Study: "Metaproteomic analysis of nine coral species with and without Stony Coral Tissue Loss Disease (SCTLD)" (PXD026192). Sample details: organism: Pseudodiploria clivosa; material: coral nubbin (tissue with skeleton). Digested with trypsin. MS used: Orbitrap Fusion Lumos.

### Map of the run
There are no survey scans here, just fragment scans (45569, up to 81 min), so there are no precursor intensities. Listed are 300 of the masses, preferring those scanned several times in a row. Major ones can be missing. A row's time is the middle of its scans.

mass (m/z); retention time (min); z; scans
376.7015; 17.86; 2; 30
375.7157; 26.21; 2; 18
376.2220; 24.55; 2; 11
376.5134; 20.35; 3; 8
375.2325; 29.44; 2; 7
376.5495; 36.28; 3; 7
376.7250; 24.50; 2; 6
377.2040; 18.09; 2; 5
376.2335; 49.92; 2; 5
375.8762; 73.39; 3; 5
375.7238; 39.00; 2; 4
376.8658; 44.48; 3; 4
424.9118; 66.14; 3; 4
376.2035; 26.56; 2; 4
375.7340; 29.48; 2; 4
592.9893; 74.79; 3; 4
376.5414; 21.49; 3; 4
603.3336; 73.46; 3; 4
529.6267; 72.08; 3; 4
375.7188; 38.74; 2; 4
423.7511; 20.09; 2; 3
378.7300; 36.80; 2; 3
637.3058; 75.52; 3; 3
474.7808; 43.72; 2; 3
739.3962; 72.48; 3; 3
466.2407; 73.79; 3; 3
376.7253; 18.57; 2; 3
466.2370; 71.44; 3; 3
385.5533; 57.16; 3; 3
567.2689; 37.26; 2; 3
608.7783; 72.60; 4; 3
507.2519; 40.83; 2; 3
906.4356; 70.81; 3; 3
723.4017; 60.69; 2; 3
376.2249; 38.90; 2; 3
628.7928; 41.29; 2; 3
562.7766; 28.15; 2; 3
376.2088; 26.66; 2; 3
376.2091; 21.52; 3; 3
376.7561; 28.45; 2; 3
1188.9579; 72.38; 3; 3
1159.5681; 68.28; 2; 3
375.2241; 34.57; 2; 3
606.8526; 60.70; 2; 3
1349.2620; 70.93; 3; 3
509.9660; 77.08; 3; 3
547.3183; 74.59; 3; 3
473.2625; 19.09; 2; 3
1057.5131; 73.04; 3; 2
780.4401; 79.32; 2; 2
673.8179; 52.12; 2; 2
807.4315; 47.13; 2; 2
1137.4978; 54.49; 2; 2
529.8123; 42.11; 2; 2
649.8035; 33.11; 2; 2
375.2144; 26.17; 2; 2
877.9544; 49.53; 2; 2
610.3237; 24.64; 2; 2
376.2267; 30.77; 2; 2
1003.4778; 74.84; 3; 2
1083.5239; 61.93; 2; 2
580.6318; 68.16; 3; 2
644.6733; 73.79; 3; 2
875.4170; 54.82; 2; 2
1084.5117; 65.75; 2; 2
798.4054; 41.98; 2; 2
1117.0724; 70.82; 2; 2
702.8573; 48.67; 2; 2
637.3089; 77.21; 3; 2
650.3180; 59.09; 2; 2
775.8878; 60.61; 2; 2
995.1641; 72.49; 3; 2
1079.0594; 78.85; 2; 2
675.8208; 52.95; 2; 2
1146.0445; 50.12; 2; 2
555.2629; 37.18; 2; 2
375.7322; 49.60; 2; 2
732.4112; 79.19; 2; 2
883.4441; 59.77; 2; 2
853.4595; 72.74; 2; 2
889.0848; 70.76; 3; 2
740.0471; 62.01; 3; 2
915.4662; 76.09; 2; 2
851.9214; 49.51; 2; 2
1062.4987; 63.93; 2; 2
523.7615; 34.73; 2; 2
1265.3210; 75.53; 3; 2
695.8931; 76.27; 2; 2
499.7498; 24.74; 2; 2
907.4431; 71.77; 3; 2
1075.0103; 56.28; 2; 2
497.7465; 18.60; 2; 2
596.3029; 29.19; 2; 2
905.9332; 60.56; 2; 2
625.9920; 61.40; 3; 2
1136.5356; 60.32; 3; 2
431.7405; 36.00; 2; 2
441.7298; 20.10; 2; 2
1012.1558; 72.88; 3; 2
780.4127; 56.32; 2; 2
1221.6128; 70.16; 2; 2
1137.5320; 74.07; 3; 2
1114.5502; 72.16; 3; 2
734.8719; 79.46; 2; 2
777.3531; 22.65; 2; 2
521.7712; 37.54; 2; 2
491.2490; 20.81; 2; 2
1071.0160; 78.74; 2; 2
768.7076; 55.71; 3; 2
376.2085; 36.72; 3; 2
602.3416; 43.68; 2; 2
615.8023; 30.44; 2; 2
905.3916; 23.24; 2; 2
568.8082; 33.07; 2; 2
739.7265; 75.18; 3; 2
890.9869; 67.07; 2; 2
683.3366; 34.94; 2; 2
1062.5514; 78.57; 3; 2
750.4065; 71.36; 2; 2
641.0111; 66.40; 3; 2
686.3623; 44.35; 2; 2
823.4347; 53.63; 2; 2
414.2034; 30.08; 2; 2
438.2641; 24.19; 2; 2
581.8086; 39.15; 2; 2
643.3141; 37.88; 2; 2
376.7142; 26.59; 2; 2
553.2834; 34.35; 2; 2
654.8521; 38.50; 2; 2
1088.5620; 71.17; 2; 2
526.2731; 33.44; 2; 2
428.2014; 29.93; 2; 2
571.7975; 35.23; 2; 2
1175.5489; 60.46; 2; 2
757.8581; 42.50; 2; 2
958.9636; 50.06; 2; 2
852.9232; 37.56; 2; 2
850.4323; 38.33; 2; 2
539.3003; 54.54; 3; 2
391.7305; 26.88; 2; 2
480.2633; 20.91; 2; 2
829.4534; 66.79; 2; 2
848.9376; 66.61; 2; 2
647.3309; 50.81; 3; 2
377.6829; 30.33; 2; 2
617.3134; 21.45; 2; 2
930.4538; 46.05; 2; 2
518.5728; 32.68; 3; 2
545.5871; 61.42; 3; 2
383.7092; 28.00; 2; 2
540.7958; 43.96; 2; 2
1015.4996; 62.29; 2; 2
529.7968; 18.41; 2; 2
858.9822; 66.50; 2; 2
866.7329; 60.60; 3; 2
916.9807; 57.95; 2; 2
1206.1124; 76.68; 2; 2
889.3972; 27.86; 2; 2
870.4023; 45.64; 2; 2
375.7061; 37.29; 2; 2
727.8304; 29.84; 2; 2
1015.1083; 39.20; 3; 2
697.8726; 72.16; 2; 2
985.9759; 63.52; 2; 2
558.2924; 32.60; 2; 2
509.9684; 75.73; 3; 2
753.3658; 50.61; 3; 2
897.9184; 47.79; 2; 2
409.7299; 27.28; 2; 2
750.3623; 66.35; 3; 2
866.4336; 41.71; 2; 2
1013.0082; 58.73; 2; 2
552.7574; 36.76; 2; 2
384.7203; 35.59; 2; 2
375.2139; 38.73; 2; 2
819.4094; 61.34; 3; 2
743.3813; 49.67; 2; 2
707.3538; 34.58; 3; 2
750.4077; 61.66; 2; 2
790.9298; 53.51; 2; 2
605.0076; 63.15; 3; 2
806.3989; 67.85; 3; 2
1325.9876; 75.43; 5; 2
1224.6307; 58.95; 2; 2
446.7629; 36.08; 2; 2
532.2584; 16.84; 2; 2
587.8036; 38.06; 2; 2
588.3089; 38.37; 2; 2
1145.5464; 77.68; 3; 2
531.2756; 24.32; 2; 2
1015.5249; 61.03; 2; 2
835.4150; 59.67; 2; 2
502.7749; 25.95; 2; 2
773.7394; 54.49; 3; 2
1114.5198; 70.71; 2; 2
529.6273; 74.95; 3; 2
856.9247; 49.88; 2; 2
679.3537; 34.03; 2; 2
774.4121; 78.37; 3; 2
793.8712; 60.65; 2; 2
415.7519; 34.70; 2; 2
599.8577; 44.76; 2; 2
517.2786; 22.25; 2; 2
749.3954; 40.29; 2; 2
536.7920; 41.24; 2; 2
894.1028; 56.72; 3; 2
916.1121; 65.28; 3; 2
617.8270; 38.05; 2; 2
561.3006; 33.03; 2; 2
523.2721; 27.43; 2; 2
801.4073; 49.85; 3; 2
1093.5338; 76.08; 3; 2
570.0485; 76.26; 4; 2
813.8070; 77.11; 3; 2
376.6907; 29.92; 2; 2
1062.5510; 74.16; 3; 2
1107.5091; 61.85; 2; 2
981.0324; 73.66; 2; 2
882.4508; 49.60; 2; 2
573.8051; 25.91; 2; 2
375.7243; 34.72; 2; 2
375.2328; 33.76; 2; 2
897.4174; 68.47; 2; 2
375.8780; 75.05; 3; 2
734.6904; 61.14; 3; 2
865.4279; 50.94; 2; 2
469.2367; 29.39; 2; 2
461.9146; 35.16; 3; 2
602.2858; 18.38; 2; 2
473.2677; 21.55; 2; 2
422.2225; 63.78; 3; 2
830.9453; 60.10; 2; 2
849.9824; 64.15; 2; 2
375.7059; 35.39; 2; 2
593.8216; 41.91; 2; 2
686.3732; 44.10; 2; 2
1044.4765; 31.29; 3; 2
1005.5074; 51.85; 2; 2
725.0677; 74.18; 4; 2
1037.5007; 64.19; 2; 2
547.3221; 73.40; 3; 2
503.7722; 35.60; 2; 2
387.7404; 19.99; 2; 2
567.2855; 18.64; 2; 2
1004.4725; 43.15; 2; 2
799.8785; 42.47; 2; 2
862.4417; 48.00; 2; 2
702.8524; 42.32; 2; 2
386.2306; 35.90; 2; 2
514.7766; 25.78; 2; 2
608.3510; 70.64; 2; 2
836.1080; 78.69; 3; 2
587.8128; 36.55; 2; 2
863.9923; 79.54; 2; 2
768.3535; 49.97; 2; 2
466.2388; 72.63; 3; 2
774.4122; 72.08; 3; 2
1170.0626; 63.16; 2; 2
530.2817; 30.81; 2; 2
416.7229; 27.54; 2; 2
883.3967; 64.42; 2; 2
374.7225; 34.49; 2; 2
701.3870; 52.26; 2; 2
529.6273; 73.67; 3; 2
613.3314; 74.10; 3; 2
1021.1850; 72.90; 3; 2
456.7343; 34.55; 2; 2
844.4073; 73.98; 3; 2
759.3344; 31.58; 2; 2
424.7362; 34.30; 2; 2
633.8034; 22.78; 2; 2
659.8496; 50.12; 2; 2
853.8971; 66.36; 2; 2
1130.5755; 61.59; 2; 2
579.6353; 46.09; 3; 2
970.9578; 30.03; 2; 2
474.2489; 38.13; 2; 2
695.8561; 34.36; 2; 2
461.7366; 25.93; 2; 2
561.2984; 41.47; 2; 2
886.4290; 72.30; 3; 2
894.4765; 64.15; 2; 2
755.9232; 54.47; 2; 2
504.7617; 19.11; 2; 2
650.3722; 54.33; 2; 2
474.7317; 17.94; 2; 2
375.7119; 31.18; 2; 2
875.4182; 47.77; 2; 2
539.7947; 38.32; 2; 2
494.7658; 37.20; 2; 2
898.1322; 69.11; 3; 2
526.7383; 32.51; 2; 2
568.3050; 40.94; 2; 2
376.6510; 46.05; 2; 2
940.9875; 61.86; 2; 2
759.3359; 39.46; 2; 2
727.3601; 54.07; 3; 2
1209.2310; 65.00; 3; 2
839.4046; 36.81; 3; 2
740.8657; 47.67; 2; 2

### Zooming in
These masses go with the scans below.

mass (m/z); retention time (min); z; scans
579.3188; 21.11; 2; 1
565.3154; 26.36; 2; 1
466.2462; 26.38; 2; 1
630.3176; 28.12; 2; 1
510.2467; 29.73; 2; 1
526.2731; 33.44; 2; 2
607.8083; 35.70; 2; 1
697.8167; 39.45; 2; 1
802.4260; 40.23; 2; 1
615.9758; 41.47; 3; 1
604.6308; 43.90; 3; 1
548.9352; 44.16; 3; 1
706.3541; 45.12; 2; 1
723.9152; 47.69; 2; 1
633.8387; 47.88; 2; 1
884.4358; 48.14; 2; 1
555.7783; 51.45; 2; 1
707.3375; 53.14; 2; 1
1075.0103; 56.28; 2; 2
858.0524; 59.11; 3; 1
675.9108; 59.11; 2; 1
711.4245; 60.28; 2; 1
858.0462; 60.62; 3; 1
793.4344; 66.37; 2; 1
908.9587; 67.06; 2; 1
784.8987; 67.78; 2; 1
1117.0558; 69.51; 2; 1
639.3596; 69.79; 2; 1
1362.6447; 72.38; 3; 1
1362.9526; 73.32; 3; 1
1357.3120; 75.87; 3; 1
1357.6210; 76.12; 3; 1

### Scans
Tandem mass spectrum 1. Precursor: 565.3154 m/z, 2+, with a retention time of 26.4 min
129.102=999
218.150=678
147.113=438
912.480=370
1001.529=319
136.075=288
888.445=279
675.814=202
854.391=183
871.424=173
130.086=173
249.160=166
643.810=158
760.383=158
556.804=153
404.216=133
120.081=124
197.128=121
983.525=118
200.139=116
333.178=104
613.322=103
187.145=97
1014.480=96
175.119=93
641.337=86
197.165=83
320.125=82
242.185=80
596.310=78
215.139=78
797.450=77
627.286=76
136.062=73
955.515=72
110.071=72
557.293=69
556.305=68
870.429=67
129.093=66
Peptide call: KLQNELADAK
Estimated confidence: 99%
Matched peaks: y1-H2O+ at 129.102, y1-NH3+ at 130.086, y1+ at 147.113, y2-H2O+ at 200.139, y2+ at 218.150, b2+ at 242.185, y3+ at 333.178, y4+ at 404.216, prec-H2O++ at 556.305, prec-NH3++ at 556.804, b5-NH3+ at 596.310, b5+ at 613.322, y7+ at 760.383, b7+ at 797.450, y8-H2O+ at 870.429, y8-NH3+ at 871.424, y8+ at 888.445, b8+ at 912.480, a9+ at 955.515, b9+ at 983.525, y9+ at 1001.529

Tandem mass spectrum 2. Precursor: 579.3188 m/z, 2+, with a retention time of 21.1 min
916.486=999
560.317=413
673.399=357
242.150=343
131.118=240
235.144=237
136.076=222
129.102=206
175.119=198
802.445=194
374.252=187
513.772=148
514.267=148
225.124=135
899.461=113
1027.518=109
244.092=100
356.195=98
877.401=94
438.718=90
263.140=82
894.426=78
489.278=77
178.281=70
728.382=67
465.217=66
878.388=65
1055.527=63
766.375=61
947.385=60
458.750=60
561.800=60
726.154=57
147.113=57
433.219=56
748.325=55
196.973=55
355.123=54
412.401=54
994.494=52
Peptide call: LQNELADAKR
Estimated confidence: 99%
Matched peaks: y1+ at 175.119, b2-NH3+ at 225.124, b2+ at 242.150, internal NE at 244.092, b3+ at 356.195, y3+ at 374.252, y8++ at 458.750, y4+ at 489.278, y9-H2O++ at 513.772, y9-NH3++ at 514.267, y5+ at 560.317, y6+ at 673.399, b7-H2O+ at 766.375, y7+ at 802.445, y8-NH3+ at 899.461, y8+ at 916.486, y9-NH3+ at 1027.518

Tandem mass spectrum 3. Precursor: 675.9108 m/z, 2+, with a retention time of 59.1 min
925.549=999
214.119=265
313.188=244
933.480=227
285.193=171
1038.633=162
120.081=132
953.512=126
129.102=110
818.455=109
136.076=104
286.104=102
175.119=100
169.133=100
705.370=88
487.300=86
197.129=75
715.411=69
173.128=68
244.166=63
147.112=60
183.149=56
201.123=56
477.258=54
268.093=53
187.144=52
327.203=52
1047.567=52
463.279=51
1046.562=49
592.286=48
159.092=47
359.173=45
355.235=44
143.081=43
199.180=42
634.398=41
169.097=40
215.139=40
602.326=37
Peptide call: AAAVIPILDLAQR
Estimated confidence: 99%
Matched peaks: b2+ at 143.081, y1+ at 175.119, b3+ at 214.119, a4+ at 285.193, b4+ at 313.188, internal AAVI at 355.235, y8++ at 463.279, y4+ at 487.300, y5+ at 602.326, y6+ at 715.411, y8+ at 925.549, y9+ at 1038.633

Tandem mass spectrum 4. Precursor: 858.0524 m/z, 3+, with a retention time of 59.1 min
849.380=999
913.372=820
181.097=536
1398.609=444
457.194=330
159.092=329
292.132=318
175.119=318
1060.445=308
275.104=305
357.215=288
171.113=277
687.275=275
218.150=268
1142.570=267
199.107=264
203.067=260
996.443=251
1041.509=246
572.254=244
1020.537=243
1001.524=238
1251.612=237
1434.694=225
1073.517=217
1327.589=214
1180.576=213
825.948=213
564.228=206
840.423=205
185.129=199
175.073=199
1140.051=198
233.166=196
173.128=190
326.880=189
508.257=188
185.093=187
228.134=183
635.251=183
Peptide call: DADSSAELSNHLASLFPEDSM(ox)YR as its M+1 isotope
Estimated confidence: 90%
Matched peaks: y1+ at 175.119, y7++ at 457.194, b11++ at 564.228, y4+ at 572.254, y5+ at 687.275, y7-CH4SO+ at 849.380, y7+ at 913.372, y8-CH4SO+ at 996.443, y8+ at 1060.445, b14+ at 1398.609

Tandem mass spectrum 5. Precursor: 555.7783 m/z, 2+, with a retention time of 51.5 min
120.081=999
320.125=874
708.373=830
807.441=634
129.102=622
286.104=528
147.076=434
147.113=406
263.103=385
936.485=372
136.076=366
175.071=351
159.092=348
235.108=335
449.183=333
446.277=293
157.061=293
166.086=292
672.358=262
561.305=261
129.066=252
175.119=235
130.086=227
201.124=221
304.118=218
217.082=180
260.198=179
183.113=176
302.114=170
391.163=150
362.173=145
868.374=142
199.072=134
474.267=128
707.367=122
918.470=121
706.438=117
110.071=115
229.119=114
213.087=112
Peptide call: SSEVFN(deam)WIK
Estimated confidence: 99%
Matched peaks: Imm-F at 120.081, y1-H2O+ at 129.102, y1-NH3+ at 130.086, a2+ at 147.076, y1+ at 147.113, b2-H2O+ at 157.061, Imm-W at 159.092, b2+ at 175.071, internal SE-H2O at 199.072, internal EV-CO at 201.124, internal SE at 217.082, internal EV at 229.119, internal FN(deam)-CO at 235.108, y2+ at 260.198, internal FN(deam) at 263.103, b3-H2O+ at 286.104, internal N(deam)W at 302.114, b3+ at 304.118, internal VFN(deam) at 362.173, y3+ at 446.277, internal FN(deam)W at 449.183, y4+ at 561.305, y5+ at 708.373, y6+ at 807.441, y7-H2O+ at 918.470, y7+ at 936.485

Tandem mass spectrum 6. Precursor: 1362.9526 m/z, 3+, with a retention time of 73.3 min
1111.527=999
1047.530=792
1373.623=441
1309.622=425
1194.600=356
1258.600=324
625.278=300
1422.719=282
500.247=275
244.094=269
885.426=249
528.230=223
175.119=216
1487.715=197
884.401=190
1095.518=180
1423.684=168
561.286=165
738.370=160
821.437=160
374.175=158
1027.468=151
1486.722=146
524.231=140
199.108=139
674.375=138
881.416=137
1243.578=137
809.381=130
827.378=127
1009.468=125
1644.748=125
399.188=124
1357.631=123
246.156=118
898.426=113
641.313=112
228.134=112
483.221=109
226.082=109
Peptide call: SLGQNPTEAELQNMIN(deam)EVDADGN(deam)GTIDFPEFLTM(ox)MAR
Estimated confidence: 35%
Competing matches: SLGQNPTEAELQN(deam)MINEVDADGN(deam)GTIDFPEFLTM(ox)MAR (35%); SLGQNPTEAELQN(deam)MIN(deam)EVDADGNGTIDFPEFLTM(ox)MAR (5%)
The peaks do not settle the modification site.
Matched peaks (first sequence): y1+ at 175.119, internal PT at 199.108, internal ADG at 244.094, y2+ at 246.156, internal PTEA at 399.188, b5-NH3+ at 483.221, b5+ at 500.247, y4+ at 524.231, internal PTEAE at 528.230, y5+ at 625.278, internal PTEAEL at 641.313, y6+ at 738.370, b8-H2O+ at 809.381, y7-CH4SO+ at 821.437, b8+ at 827.378, y7+ at 885.426, b9+ at 898.426, b10-H2O+ at 1009.468, b10+ at 1027.468, y9-CH4SO+ at 1047.530, y9+ at 1111.527, y10-CH4SO+ at 1194.600, y10+ at 1258.600, y11-CH4SO+ at 1309.622, y11+ at 1373.623, y12+ at 1486.722, y12+ 13C at 1487.715

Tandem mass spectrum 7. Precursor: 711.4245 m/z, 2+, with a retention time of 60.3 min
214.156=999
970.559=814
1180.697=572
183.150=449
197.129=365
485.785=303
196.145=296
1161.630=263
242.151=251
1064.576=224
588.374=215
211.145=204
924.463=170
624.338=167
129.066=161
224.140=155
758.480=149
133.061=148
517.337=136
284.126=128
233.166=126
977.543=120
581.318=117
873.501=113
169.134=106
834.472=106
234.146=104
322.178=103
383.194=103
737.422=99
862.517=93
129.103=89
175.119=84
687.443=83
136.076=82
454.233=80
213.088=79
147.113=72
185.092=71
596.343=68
Peptide call: QIPLPDAVSGLIAK
Estimated confidence: 99%
Matched peaks: y1-H2O+ at 129.103, y1+ at 147.113, internal IP-CO at 183.150, internal PD-CO at 185.092, internal IP at 211.145, internal PD at 213.088, a2+ at 214.156, b2-H2O+ at 224.140, b2+ at 242.151, internal PDA at 284.126, b3-NH3+ at 322.178, internal PDAV at 383.194, y10++ at 485.785, y6+ at 588.374, y7+ at 687.443, y8+ at 758.480, b8+ at 834.472, y9+ at 873.501, y10+ at 970.559, y12+ at 1180.697

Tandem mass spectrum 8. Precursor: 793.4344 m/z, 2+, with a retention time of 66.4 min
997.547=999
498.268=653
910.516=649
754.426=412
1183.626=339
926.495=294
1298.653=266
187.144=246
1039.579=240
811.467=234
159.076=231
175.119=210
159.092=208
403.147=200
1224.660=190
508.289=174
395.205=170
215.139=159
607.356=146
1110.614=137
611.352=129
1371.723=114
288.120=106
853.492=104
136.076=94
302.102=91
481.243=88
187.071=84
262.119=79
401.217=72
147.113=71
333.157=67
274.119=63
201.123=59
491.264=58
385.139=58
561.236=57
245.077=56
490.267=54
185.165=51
Peptide call: TLFNALDSILPPER
Estimated confidence: 99%
Matched peaks: y1+ at 175.119, a2+ at 187.144, b2+ at 215.139, internal FNA at 333.157, y3+ at 401.217, y4-NH3+ at 481.243, y4+ at 498.268, y5+ at 611.352, y7+ at 811.467, y8+ at 926.495, y9+ at 1039.579, y10+ at 1110.614, y11+ at 1224.660, y12+ at 1371.723

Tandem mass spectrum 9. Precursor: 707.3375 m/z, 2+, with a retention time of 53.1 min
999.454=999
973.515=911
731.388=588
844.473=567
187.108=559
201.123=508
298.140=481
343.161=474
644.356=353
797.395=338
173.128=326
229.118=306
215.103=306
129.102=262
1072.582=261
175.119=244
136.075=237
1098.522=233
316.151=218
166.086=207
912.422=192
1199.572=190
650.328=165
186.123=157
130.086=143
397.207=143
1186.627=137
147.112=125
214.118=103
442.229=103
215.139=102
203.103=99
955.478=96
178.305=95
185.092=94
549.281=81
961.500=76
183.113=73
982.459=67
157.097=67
Peptide call: N(deam)VTVSN(deam)FTTSWR
Estimated confidence: 98%
Matched peaks: y1+ at 175.119, a2+ at 187.108, b2+ at 215.103, b3-H2O+ at 298.140, b3+ at 316.151, b4-H2O+ at 397.207, y4+ at 549.281, y5+ at 650.328, y6+ at 797.395, y7+ at 912.422, y8+ at 999.454, y9+ at 1098.522, y10+ at 1199.572

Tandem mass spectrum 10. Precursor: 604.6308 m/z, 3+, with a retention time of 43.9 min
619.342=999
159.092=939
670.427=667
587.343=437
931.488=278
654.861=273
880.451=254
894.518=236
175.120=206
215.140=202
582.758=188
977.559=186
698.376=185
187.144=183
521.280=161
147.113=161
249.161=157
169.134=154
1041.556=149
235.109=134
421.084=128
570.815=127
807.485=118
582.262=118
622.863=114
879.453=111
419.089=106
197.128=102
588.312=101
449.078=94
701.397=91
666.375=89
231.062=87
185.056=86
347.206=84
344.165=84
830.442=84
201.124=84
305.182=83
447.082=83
Peptide call: DDWSAPVM(ox)SHPLLATR
Estimated confidence: 99%
Matched peaks: Imm-W at 159.092, internal PV-CO at 169.134, y1+ at 175.120, internal PV at 197.128, b2+ at 231.062, internal PVM(ox) at 344.165, y3+ at 347.206, y9++ at 521.280, y10++ at 570.815, y11-CH4SO++ at 587.343, y11++ at 619.342, y12-CH4SO++ at 622.863, y12++ at 654.861, y13-CH4SO++ at 666.375, y6+ at 670.427, y13++ at 698.376, y7+ at 807.485, y8+ at 894.518, y9-CH4SO+ at 977.559, y9+ at 1041.556

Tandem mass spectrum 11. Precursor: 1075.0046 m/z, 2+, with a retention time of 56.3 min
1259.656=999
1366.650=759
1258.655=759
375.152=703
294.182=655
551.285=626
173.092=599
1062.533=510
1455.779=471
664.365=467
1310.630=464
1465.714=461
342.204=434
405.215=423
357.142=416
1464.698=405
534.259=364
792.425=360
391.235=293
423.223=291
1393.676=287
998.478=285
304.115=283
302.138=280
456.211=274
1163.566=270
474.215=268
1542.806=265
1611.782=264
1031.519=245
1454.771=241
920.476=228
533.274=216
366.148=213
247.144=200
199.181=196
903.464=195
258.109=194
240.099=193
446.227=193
Peptide call: ATSN(deam)VFAM(ox)FDQQQIQEFK
Estimated confidence: 98%
Matched peaks: b2+ at 173.092, internal QE-H2O at 240.099, internal VF at 247.144, internal QE at 258.109, y2+ at 294.182, internal TSN(deam) at 304.115, b4-H2O+ at 357.142, internal FAM(ox) at 366.148, b4+ at 375.152, y3-H2O+ at 405.215, y3+ at 423.223, a5+ at 446.227, b5-H2O+ at 456.211, b5+ at 474.215, y4-H2O+ at 533.274, y4-NH3+ at 534.259, y4+ at 551.285, y5+ at 664.365, y6+ at 792.425, y7-NH3+ at 903.464, y7+ at 920.476, y8-NH3+ at 1031.519, y9+ at 1163.566, y10+ at 1310.630, y11-CH4SO+ at 1393.676, y13-CH4SO+ at 1611.782

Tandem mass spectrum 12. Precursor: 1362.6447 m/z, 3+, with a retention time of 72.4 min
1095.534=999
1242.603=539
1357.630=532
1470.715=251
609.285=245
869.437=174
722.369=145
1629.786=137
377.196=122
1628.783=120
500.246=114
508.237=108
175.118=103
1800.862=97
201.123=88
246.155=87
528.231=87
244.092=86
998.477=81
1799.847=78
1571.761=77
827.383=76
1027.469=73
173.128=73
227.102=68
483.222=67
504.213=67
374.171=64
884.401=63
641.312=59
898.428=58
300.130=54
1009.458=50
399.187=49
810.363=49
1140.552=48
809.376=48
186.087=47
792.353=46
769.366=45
Peptide call: SLGQNPTEAELQNM(ox)INEVDADGNGTIDFPEFLTMMAR as its M+1 isotope
Estimated confidence: 70%
Competing matches: SLGQNPTEAELQNM(ox)IN(deam)EVDADGNGTIDFPEFLTMMAR (10%); SLGQNPTEAELQN(deam)M(ox)INEVDADGNGTIDFPEFLTMMAR (10%)
A deamidated peptide is hard to tell from a heavier isotope of the unmodified one.
Matched peaks (first sequence): a2+ at 173.128, y1+ at 175.118, internal GQ at 186.087, b2+ at 201.123, internal PE at 227.102, internal NE at 244.092, y2+ at 246.155, internal GQN at 300.130, internal FPE at 374.171, y3+ at 377.196, internal PTEA at 399.187, b5-NH3+ at 483.222, b5+ at 500.246, internal M(ox)INE at 504.213, y4+ at 508.237, internal PTEAE at 528.231, y5+ at 609.285, internal PTEAEL at 641.312, y6+ at 722.369, b8-H2O+ at 809.376, b8-NH3+ at 810.363, b8+ at 827.383, y7+ at 869.437, b9+ at 898.428, y8+ at 998.477, b10-H2O+ at 1009.458, b10+ at 1027.469, y9+ at 1095.534, b11+ at 1140.552, y10+ at 1242.603, y11+ at 1357.630, y12+ at 1470.715, y13+ at 1571.761, y14+ at 1628.783, y14+ 13C at 1629.786, y16+ at 1799.847, y16+ 13C at 1800.862

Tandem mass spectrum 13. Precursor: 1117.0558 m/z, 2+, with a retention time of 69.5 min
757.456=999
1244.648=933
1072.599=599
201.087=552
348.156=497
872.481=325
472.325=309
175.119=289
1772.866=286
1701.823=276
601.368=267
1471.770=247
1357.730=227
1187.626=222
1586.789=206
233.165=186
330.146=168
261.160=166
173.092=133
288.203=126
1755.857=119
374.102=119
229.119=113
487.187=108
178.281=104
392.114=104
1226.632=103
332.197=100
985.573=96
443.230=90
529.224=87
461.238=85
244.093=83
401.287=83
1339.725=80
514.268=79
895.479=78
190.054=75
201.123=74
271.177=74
Peptide call: EAFLADDNLGDSLDGVEALIR
Estimated confidence: 99%
Matched peaks: a2+ at 173.092, y1+ at 175.119, b2+ at 201.087, internal SL at 201.123, internal LD at 229.119, internal FL-CO at 233.165, internal FL at 261.160, y2-NH3+ at 271.177, y2+ at 288.203, b3-H2O+ at 330.146, internal AFL at 332.197, b3+ at 348.156, y3+ at 401.287, b4-H2O+ at 443.230, b4+ at 461.238, y4+ at 472.325, b5-H2O+ at 514.268, y5+ at 601.368, y7+ at 757.456, y8+ at 872.481, y9+ at 985.573, y10+ at 1072.599, y11+ at 1187.626, y12-H2O+ at 1226.632, y12+ at 1244.648, y13-H2O+ at 1339.725, y13+ at 1357.730, y14+ at 1471.770, y15+ at 1586.789, y16+ at 1701.823, y17-NH3+ at 1755.857, y17+ at 1772.866

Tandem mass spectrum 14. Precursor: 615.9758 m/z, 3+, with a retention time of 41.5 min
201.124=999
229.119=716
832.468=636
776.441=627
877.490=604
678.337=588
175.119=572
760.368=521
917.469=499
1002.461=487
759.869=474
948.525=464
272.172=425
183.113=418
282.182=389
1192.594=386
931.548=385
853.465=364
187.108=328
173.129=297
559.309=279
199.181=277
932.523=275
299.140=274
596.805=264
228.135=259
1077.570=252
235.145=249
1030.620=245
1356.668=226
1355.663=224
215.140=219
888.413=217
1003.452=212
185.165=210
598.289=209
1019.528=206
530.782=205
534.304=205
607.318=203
Peptide call: IN(deam)VYYN(deam)EATGGKYVPR
Estimated confidence: 85%
Competing matches: INVYYN(deam)EATGGKYVPR as its M+1 isotope (15%)
A deamidated peptide is hard to tell from a heavier isotope of the unmodified one.
Matched peaks (first sequence): y1+ at 175.119, a2+ at 201.124, b2+ at 229.119, y2+ at 272.172, y4+ at 534.304, y11++ at 596.805, y12++ at 678.337, y13++ at 759.869, y13++ 13C at 760.368, y7+ at 776.441, y8+ at 877.490, y9+ at 948.525, y10+ at 1077.570, y11+ at 1192.594, y12+ at 1355.663, y12+ 13C at 1356.668

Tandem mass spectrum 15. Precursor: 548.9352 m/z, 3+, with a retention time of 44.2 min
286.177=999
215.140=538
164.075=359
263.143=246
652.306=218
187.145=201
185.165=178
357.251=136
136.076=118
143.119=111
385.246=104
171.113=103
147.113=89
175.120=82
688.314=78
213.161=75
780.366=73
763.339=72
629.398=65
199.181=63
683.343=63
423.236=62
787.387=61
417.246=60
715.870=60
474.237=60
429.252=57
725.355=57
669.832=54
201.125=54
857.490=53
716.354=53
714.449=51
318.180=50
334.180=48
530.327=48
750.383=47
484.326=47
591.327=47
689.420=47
Peptide call: LEM(ox)SKEDLLEM(ox)FK
Estimated confidence: 60%
Matched peaks: y1+ at 147.113, a2+ at 215.140, y5+ at 683.343

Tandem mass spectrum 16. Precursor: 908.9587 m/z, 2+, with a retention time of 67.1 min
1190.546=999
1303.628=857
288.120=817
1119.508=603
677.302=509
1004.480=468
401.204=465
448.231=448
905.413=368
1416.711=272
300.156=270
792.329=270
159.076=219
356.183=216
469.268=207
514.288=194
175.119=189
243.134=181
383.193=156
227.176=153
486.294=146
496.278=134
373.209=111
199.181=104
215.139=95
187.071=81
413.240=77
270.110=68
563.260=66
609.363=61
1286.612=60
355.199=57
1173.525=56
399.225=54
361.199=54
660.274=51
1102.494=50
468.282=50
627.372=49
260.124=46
Peptide call: none found

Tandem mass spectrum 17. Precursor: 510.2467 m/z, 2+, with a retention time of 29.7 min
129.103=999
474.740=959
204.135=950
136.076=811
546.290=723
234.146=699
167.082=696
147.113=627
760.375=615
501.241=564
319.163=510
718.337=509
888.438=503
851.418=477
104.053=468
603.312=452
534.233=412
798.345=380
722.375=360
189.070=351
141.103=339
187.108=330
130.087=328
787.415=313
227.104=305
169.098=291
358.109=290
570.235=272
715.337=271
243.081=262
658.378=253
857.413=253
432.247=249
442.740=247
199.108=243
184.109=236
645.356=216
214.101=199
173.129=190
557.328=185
Peptide call: MGLN(deam)GVDNAK
Estimated confidence: 99%
Matched peaks: Imm-M at 104.053, y1-H2O+ at 129.103, y1-NH3+ at 130.087, y1+ at 147.113, b2+ at 189.070, prec-H2O++ at 501.241, y5+ at 546.290, y6+ at 603.312, y7+ at 718.337, y9+ at 888.438

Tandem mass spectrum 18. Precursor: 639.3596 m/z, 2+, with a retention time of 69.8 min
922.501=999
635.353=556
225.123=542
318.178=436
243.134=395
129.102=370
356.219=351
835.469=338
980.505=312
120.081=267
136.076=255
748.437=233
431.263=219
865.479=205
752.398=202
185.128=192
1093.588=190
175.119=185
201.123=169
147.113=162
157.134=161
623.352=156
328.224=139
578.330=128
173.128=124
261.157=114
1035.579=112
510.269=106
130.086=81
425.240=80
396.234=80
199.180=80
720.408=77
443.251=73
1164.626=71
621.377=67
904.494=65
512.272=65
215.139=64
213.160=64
Peptide call: (ac)-SLISSLGFIGGGK
Estimated confidence: 99%
Matched peaks: Imm-F at 120.081, y1-H2O+ at 129.102, y1-NH3+ at 130.086, y1+ at 147.113, internal IS-CO at 173.128, internal IS at 201.123, a2+ at 215.139, b2-H2O+ at 225.123, b2+ at 243.134, y3+ at 261.157, y4+ at 318.178, a3+ at 328.224, b3+ at 356.219, b4-H2O+ at 425.240, y5+ at 431.263, b4+ at 443.251, b5-H2O+ at 512.272, y6+ at 578.330, y7+ at 635.353, y8+ at 748.437, y9+ at 835.469, y10-H2O+ at 904.494, y10+ at 922.501, y11+ at 1035.579

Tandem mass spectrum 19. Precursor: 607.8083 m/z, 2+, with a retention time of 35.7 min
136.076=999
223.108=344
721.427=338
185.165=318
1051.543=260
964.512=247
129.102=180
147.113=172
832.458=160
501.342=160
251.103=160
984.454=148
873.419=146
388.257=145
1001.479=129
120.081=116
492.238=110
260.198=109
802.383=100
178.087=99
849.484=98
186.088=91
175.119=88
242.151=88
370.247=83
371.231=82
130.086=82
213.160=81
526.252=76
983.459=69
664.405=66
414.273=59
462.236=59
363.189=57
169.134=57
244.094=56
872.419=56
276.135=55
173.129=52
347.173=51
Peptide call: YSN(deam)QGYIQIK
Estimated confidence: 99%
Matched peaks: y1-H2O+ at 129.102, y1-NH3+ at 130.086, Imm-Y at 136.076, y1+ at 147.113, internal QG at 186.088, a2+ at 223.108, internal IQ at 242.151, internal N(deam)Q at 244.094, b2+ at 251.103, y2+ at 260.198, y3-H2O+ at 370.247, y3-NH3+ at 371.231, y3+ at 388.257, internal QGYI at 462.236, y4+ at 501.342, y5+ at 664.405, y6+ at 721.427, y7-NH3+ at 832.458, y7+ at 849.484, y8+ at 964.512, y9+ at 1051.543

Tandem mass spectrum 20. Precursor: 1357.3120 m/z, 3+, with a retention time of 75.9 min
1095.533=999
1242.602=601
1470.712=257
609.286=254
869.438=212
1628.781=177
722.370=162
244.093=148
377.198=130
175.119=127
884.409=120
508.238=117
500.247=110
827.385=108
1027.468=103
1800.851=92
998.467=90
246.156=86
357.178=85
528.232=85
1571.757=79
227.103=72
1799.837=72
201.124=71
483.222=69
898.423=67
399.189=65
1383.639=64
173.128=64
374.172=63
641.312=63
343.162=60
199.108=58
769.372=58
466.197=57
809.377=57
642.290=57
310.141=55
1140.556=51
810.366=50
Peptide call: SLGQNPTEAELQN(deam)MINEVDADGNGTIDFPEFLTMMAR
Estimated confidence: 45%
Competing matches: SLGQNPTEAELQNMINEVDADGNGTIDFPEFLTMMAR as its M+1 isotope (25%); SLGQNPTEAELQ(deam)NMINEVDADGNGTIDFPEFLTMMAR (10%); SLGQNPTEAELQNMINEVDADGN(deam)GTIDFPEFLTMMAR (5%)
A deamidated peptide is hard to tell from a heavier isotope of the unmodified one.
Matched peaks (first sequence): a2+ at 173.128, y1+ at 175.119, internal PT at 199.108, b2+ at 201.124, internal PE at 227.103, internal QN(deam) at 244.093, y2+ at 246.156, internal NEV at 343.162, internal LQN(deam) at 357.178, internal FPE at 374.172, y3+ at 377.198, internal PTEA at 399.189, b5-NH3+ at 483.222, b5+ at 500.247, y4+ at 508.238, internal PTEAE at 528.232, y5+ at 609.286, internal PTEAEL at 641.312, y6+ at 722.370, b8-H2O+ at 809.377, b8-NH3+ at 810.366, b8+ at 827.385, y7+ at 869.438, b9+ at 898.423, b10+ at 1027.468, y9+ at 1095.533, b11+ at 1140.556, y10+ at 1242.602, b13+ at 1383.639, y12+ at 1470.712, y13+ at 1571.757, y14+ at 1628.781, y16+ at 1799.837, y16+ 13C at 1800.851

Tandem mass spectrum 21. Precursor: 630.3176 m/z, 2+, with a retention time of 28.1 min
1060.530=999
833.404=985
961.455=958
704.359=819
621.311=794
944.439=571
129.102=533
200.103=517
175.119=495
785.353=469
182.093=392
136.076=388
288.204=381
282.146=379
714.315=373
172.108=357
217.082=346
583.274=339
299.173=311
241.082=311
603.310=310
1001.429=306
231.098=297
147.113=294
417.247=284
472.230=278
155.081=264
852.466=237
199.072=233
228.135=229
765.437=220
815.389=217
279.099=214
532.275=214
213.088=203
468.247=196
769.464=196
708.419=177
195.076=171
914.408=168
Peptide call: QAVQETAN(deam)ELR
Estimated confidence: 99%
Matched peaks: a2+ at 172.108, y1+ at 175.119, b2-H2O+ at 182.093, b2+ at 200.103, internal ET-H2O at 213.088, internal VQ at 228.135, internal ET at 231.098, b3-NH3+ at 282.146, y2+ at 288.204, b3+ at 299.173, y3+ at 417.247, y8-H2O++ at 472.230, y4+ at 532.275, y5+ at 603.310, prec-H2O++ at 621.311, y6+ at 704.359, y7-H2O+ at 815.389, y7+ at 833.404, y8-NH3+ at 944.439, y8+ at 961.455, y9+ at 1060.530

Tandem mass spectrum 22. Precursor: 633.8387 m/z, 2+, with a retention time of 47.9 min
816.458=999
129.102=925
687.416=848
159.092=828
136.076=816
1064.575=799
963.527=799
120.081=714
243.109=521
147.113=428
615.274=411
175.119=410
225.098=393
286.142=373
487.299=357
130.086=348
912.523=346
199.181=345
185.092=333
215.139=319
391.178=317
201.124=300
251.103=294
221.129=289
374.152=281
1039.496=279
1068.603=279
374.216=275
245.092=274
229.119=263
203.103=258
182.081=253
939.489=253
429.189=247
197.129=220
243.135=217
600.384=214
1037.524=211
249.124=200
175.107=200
Peptide call: TTTFESLLAQR
Estimated confidence: 99%
Matched peaks: Imm-F at 120.081, a2+ at 175.107, y1+ at 175.119, b2-H2O+ at 185.092, internal SL at 201.124, b2+ at 203.103, internal TF-CO at 221.129, internal TF at 249.124, b3-H2O+ at 286.142, y3+ at 374.216, y4+ at 487.299, y5+ at 600.384, y6+ at 687.416, y7+ at 816.458, y8+ at 963.527, y9+ at 1064.575

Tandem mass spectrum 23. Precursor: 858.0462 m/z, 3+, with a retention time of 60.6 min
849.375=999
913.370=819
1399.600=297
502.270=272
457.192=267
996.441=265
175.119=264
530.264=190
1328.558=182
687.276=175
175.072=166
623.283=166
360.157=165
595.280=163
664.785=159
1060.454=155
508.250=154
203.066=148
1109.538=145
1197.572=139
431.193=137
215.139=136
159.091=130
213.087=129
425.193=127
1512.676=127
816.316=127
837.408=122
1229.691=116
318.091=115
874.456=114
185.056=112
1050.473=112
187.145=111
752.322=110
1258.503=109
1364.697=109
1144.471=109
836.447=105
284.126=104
Peptide call: DADSSAELSN(deam)HLASLFPEDSM(ox)YR
Estimated confidence: 85%
Matched peaks: y1+ at 175.119, y7-CH4SO++ at 425.193, y7++ at 457.192, y4-CH4SO+ at 508.250, y5+ at 687.276, y6-CH4SO+ at 752.322, y6+ at 816.316, y7-CH4SO+ at 849.375, y7+ at 913.370, y8-CH4SO+ at 996.441, y8+ at 1060.454, b14+ at 1399.600, b15+ at 1512.676

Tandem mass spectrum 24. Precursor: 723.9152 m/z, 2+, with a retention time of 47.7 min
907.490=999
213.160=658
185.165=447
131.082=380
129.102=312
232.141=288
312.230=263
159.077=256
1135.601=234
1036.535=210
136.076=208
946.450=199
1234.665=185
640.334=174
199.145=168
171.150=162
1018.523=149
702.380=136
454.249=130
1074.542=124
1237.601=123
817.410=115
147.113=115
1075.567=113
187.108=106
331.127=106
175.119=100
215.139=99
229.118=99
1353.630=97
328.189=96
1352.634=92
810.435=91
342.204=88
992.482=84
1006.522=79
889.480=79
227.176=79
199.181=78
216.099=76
Peptide call: LVVVEPGISTASFK
Estimated confidence: 99%
Matched peaks: y1-H2O+ at 129.102, internal AS-CO at 131.082, y1+ at 147.113, internal AS at 159.077, internal VV-CO at 171.150, a2+ at 185.165, internal VV at 199.145, b2+ at 213.160, internal VE at 229.118, b3+ at 312.230, internal VVE at 328.189, y9++ at 454.249, y6+ at 640.334, y8+ at 810.435, y9-H2O+ at 889.480, y9+ at 907.490, y10-H2O+ at 1018.523, y10+ at 1036.535, y11+ at 1135.601, y12+ at 1234.665

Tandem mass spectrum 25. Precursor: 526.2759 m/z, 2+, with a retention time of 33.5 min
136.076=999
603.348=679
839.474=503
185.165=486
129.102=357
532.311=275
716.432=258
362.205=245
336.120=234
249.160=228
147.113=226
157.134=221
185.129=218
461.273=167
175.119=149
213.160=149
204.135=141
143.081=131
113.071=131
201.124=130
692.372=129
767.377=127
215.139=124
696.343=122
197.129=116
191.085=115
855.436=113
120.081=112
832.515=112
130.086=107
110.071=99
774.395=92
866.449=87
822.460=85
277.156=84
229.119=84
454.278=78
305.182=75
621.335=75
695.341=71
Peptide call: GN(deam)YLAAVGTGK
Estimated confidence: 98%
Matched peaks: y1-H2O+ at 129.102, y1-NH3+ at 130.086, Imm-Y at 136.076, internal AA at 143.081, y1+ at 147.113, internal LA-CO at 157.134, internal LA at 185.129, y2+ at 204.135, internal YL-CO at 249.160, internal YL at 277.156, y3+ at 305.182, b3+ at 336.120, y4+ at 362.205, y5+ at 461.273, y6+ at 532.311, y7+ at 603.348, y8+ at 716.432

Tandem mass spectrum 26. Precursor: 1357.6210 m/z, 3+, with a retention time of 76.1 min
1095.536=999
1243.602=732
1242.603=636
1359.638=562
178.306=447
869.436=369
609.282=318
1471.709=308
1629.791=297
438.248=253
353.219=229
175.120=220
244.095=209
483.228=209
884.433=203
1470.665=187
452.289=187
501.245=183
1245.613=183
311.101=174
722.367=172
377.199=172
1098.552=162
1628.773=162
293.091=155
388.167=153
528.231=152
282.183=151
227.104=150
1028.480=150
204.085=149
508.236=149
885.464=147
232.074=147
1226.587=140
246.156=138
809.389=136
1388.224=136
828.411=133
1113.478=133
Peptide call: SLGQNPTEAELQNMIN(deam)EVDADGN(deam)GTIDFPEFLTMMAR
Estimated confidence: 30%
Competing matches: SLGQNPTEAELQN(deam)MINEVDADGN(deam)GTIDFPEFLTMMAR (25%); SLGQN(deam)PTEAELQNMINEVDADGN(deam)GTIDFPEFLTMMAR (10%); SLGQNPTEAELQN(deam)MIN(deam)EVDADGNGTIDFPEFLTMMAR (5%)
The peaks do not settle the modification site.
Matched peaks (first sequence): y1+ at 175.120, internal ADG at 244.095, y2+ at 246.156, y3+ at 377.199, b5-NH3+ at 483.228, y4+ at 508.236, internal PTEAE at 528.231, y5+ at 609.282, y6+ at 722.367, b8-H2O+ at 809.389, y7+ at 869.436, y9+ at 1095.536, y10+ at 1242.603, y10+ 13C at 1243.602, y14+ at 1628.773

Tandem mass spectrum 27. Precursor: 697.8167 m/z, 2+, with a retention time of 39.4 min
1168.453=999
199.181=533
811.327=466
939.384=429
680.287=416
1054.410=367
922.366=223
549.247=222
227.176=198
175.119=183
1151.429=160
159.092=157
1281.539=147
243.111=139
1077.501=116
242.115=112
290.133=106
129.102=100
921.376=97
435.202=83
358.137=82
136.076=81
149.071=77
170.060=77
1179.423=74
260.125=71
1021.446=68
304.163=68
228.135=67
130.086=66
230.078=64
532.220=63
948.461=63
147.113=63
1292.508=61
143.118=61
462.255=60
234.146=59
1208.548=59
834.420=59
Peptide call: ILNDQMMNMER
Estimated confidence: 99%
Matched peaks: y1+ at 175.119, a2+ at 199.181, b2+ at 227.176, internal LN at 228.135, internal ND at 230.078, y2+ at 304.163, internal NDQ at 358.137, y3+ at 435.202, y4-NH3+ at 532.220, y4+ at 549.247, y5+ at 680.287, y6+ at 811.327, y7-H2O+ at 921.376, y7-NH3+ at 922.366, y7+ at 939.384, y8+ at 1054.410, y9-NH3+ at 1151.429, y9+ at 1168.453, y10+ at 1281.539

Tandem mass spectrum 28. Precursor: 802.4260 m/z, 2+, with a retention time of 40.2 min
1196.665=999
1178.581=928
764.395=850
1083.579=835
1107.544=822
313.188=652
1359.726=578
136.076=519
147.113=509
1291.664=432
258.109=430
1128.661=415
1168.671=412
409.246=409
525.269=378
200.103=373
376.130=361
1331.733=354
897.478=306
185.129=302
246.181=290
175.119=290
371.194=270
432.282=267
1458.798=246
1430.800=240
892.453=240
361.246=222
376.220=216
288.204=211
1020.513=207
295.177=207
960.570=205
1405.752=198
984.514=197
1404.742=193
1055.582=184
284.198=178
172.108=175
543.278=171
Peptide call: QALLASQQPSYELR
Estimated confidence: 99%
Matched peaks: Imm-Y at 136.076, a2+ at 172.108, y1+ at 175.119, internal AL at 185.129, b2+ at 200.103, y2+ at 288.204, b3-H2O+ at 295.177, b3+ at 313.188, b4-NH3+ at 409.246, y6+ at 764.395, y7+ at 892.453, y8+ at 1020.513, y9+ at 1107.544, y10+ at 1178.581, y11+ at 1291.664, y12+ at 1404.742, y12+ 13C at 1405.752

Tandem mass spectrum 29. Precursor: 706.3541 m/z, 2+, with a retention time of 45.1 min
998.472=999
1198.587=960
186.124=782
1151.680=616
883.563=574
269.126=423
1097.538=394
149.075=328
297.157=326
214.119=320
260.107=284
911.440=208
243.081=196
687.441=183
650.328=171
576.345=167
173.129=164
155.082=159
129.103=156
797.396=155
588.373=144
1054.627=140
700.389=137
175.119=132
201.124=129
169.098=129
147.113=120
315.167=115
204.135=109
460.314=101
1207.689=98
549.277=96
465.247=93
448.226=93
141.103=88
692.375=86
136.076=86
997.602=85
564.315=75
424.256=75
Compared with scan 9, this peptide measures about 1.97 Da lighter. The peaks in common include that scan's y1+, y4+, y5+ and y6+.
Peptide call: NVTVSNFTTSWR
Estimated confidence: 99%
Matched peaks: internal VT-CO at 173.129, y1+ at 175.119, a2+ at 186.124, internal VT at 201.124, b2+ at 214.119, b3-H2O+ at 297.157, b3+ at 315.167, y3+ at 448.226, y4+ at 549.277, y5+ at 650.328, y6+ at 797.396, y7+ at 911.440, y8+ at 998.472, y9+ at 1097.538, y10+ at 1198.587

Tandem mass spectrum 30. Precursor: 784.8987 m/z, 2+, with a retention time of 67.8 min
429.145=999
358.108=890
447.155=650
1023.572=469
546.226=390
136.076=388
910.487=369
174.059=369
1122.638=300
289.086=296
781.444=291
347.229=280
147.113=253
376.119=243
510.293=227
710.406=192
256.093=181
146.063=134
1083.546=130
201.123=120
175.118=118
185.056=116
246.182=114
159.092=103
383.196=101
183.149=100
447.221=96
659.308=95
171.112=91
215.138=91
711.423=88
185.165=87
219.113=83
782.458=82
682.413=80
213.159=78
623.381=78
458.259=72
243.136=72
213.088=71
Peptide call: (ac)-MDSAVLEASLYTVK
Estimated confidence: 99%
Matched peaks: Imm-Y at 136.076, a1+ at 146.063, y1+ at 147.113, internal AV at 171.112, b1+ at 174.059, internal VL-CO at 185.165, internal SL at 201.123, internal VL at 213.159, internal LE-CO at 215.138, internal LE at 243.136, y2+ at 246.182, b2+ at 289.086, y3+ at 347.229, b3-H2O+ at 358.108, b3+ at 376.119, b4-H2O+ at 429.145, b4+ at 447.155, y4+ at 510.293, b5+ at 546.226, y5+ at 623.381, b6+ at 659.308, y6+ at 710.406, y7+ at 781.444, y8+ at 910.487, y9+ at 1023.572, y10+ at 1122.638

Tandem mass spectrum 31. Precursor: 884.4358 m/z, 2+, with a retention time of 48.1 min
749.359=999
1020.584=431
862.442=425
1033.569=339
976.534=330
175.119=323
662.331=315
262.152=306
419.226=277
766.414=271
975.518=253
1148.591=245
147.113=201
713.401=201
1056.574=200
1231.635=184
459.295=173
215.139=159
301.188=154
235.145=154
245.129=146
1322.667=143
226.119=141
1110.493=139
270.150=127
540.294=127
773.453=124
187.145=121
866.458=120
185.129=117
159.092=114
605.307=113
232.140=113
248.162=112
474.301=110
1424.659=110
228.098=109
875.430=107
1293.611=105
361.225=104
Peptide call: ITQEM(ox)DGPIYEIVSR as its M+1 isotope
Estimated confidence: 95%
Matched peaks: y1+ at 175.119, a2+ at 187.145, b2+ at 215.139, y2-NH3+ at 245.129, y2+ at 262.152, y3+ at 361.225, y4+ at 474.301, y6+ at 766.414, prec-NH3++ at 875.430, y8+ at 976.534, y9+ at 1033.569, y10+ at 1148.591, y11-CH4SO+ at 1231.635, y12+ at 1424.659

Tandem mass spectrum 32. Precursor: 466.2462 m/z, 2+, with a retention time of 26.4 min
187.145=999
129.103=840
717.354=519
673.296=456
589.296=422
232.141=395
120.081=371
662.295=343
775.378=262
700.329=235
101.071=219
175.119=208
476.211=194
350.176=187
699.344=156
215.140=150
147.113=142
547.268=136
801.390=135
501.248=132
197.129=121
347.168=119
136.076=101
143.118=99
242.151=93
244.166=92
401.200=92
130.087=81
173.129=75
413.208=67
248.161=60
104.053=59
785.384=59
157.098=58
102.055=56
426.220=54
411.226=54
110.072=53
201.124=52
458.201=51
Peptide call: TLQLEDGR
Estimated confidence: 99%
Matched peaks: Imm-Q at 101.071, Imm-E at 102.055, y1+ at 175.119, a2+ at 187.145, b2-H2O+ at 197.129, b2+ at 215.140, y2+ at 232.141, internal LQ at 242.151, y3+ at 347.168, y6-H2O++ at 350.176, y4-H2O+ at 458.201, y4+ at 476.211, y5+ at 589.296, y6-H2O+ at 699.344, y6-NH3+ at 700.329, y6+ at 717.354

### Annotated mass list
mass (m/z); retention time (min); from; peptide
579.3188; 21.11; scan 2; LQNELADAKR
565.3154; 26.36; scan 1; KLQNELADAK
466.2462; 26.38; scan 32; TLQLEDGR
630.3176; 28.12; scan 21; QAVQETAN(deam)ELR
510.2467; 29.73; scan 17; MGLN(deam)GVDNAK
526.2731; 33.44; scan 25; GN(deam)YLAAVGTGK
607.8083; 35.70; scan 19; YSN(deam)QGYIQIK
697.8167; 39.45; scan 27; ILNDQMMNMER
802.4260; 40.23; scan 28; QALLASQQPSYELR
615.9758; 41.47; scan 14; IN(deam)VYYN(deam)EATGGKYVPR
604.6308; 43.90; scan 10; DDWSAPVM(ox)SHPLLATR
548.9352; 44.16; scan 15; LEM(ox)SKEDLLEM(ox)FK (uncertain)
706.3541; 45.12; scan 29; NVTVSNFTTSWR
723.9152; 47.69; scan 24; LVVVEPGISTASFK
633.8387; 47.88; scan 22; TTTFESLLAQR
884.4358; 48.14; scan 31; ITQEM(ox)DGPIYEIVSR as its M+1 isotope
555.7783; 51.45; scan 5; SSEVFN(deam)WIK
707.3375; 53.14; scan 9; N(deam)VTVSN(deam)FTTSWR
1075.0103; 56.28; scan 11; ATSN(deam)VFAM(ox)FDQQQIQEFK
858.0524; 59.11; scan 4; DADSSAELSNHLASLFPEDSM(ox)YR as its M+1 isotope
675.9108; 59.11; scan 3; AAAVIPILDLAQR
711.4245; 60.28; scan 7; QIPLPDAVSGLIAK
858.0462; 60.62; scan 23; DADSSAELSN(deam)HLASLFPEDSM(ox)YR
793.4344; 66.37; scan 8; TLFNALDSILPPER
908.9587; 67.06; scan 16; unlabelled
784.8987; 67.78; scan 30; (ac)-MDSAVLEASLYTVK
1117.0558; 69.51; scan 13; EAFLADDNLGDSLDGVEALIR
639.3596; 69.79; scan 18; (ac)-SLISSLGFIGGGK
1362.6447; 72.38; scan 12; SLGQNPTEAELQNM(ox)INEVDADGNGTIDFPEFLTMMAR as its M+1 isotope (uncertain)
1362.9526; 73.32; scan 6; SLGQNPTEAELQNMIN(deam)EVDADGN(deam)GTIDFPEFLTM(ox)MAR (only a guess)
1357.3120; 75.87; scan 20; SLGQNPTEAELQN(deam)MINEVDADGNGTIDFPEFLTMMAR (uncertain)
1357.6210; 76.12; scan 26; SLGQNPTEAELQNMIN(deam)EVDADGN(deam)GTIDFPEFLTMMAR (only a guess)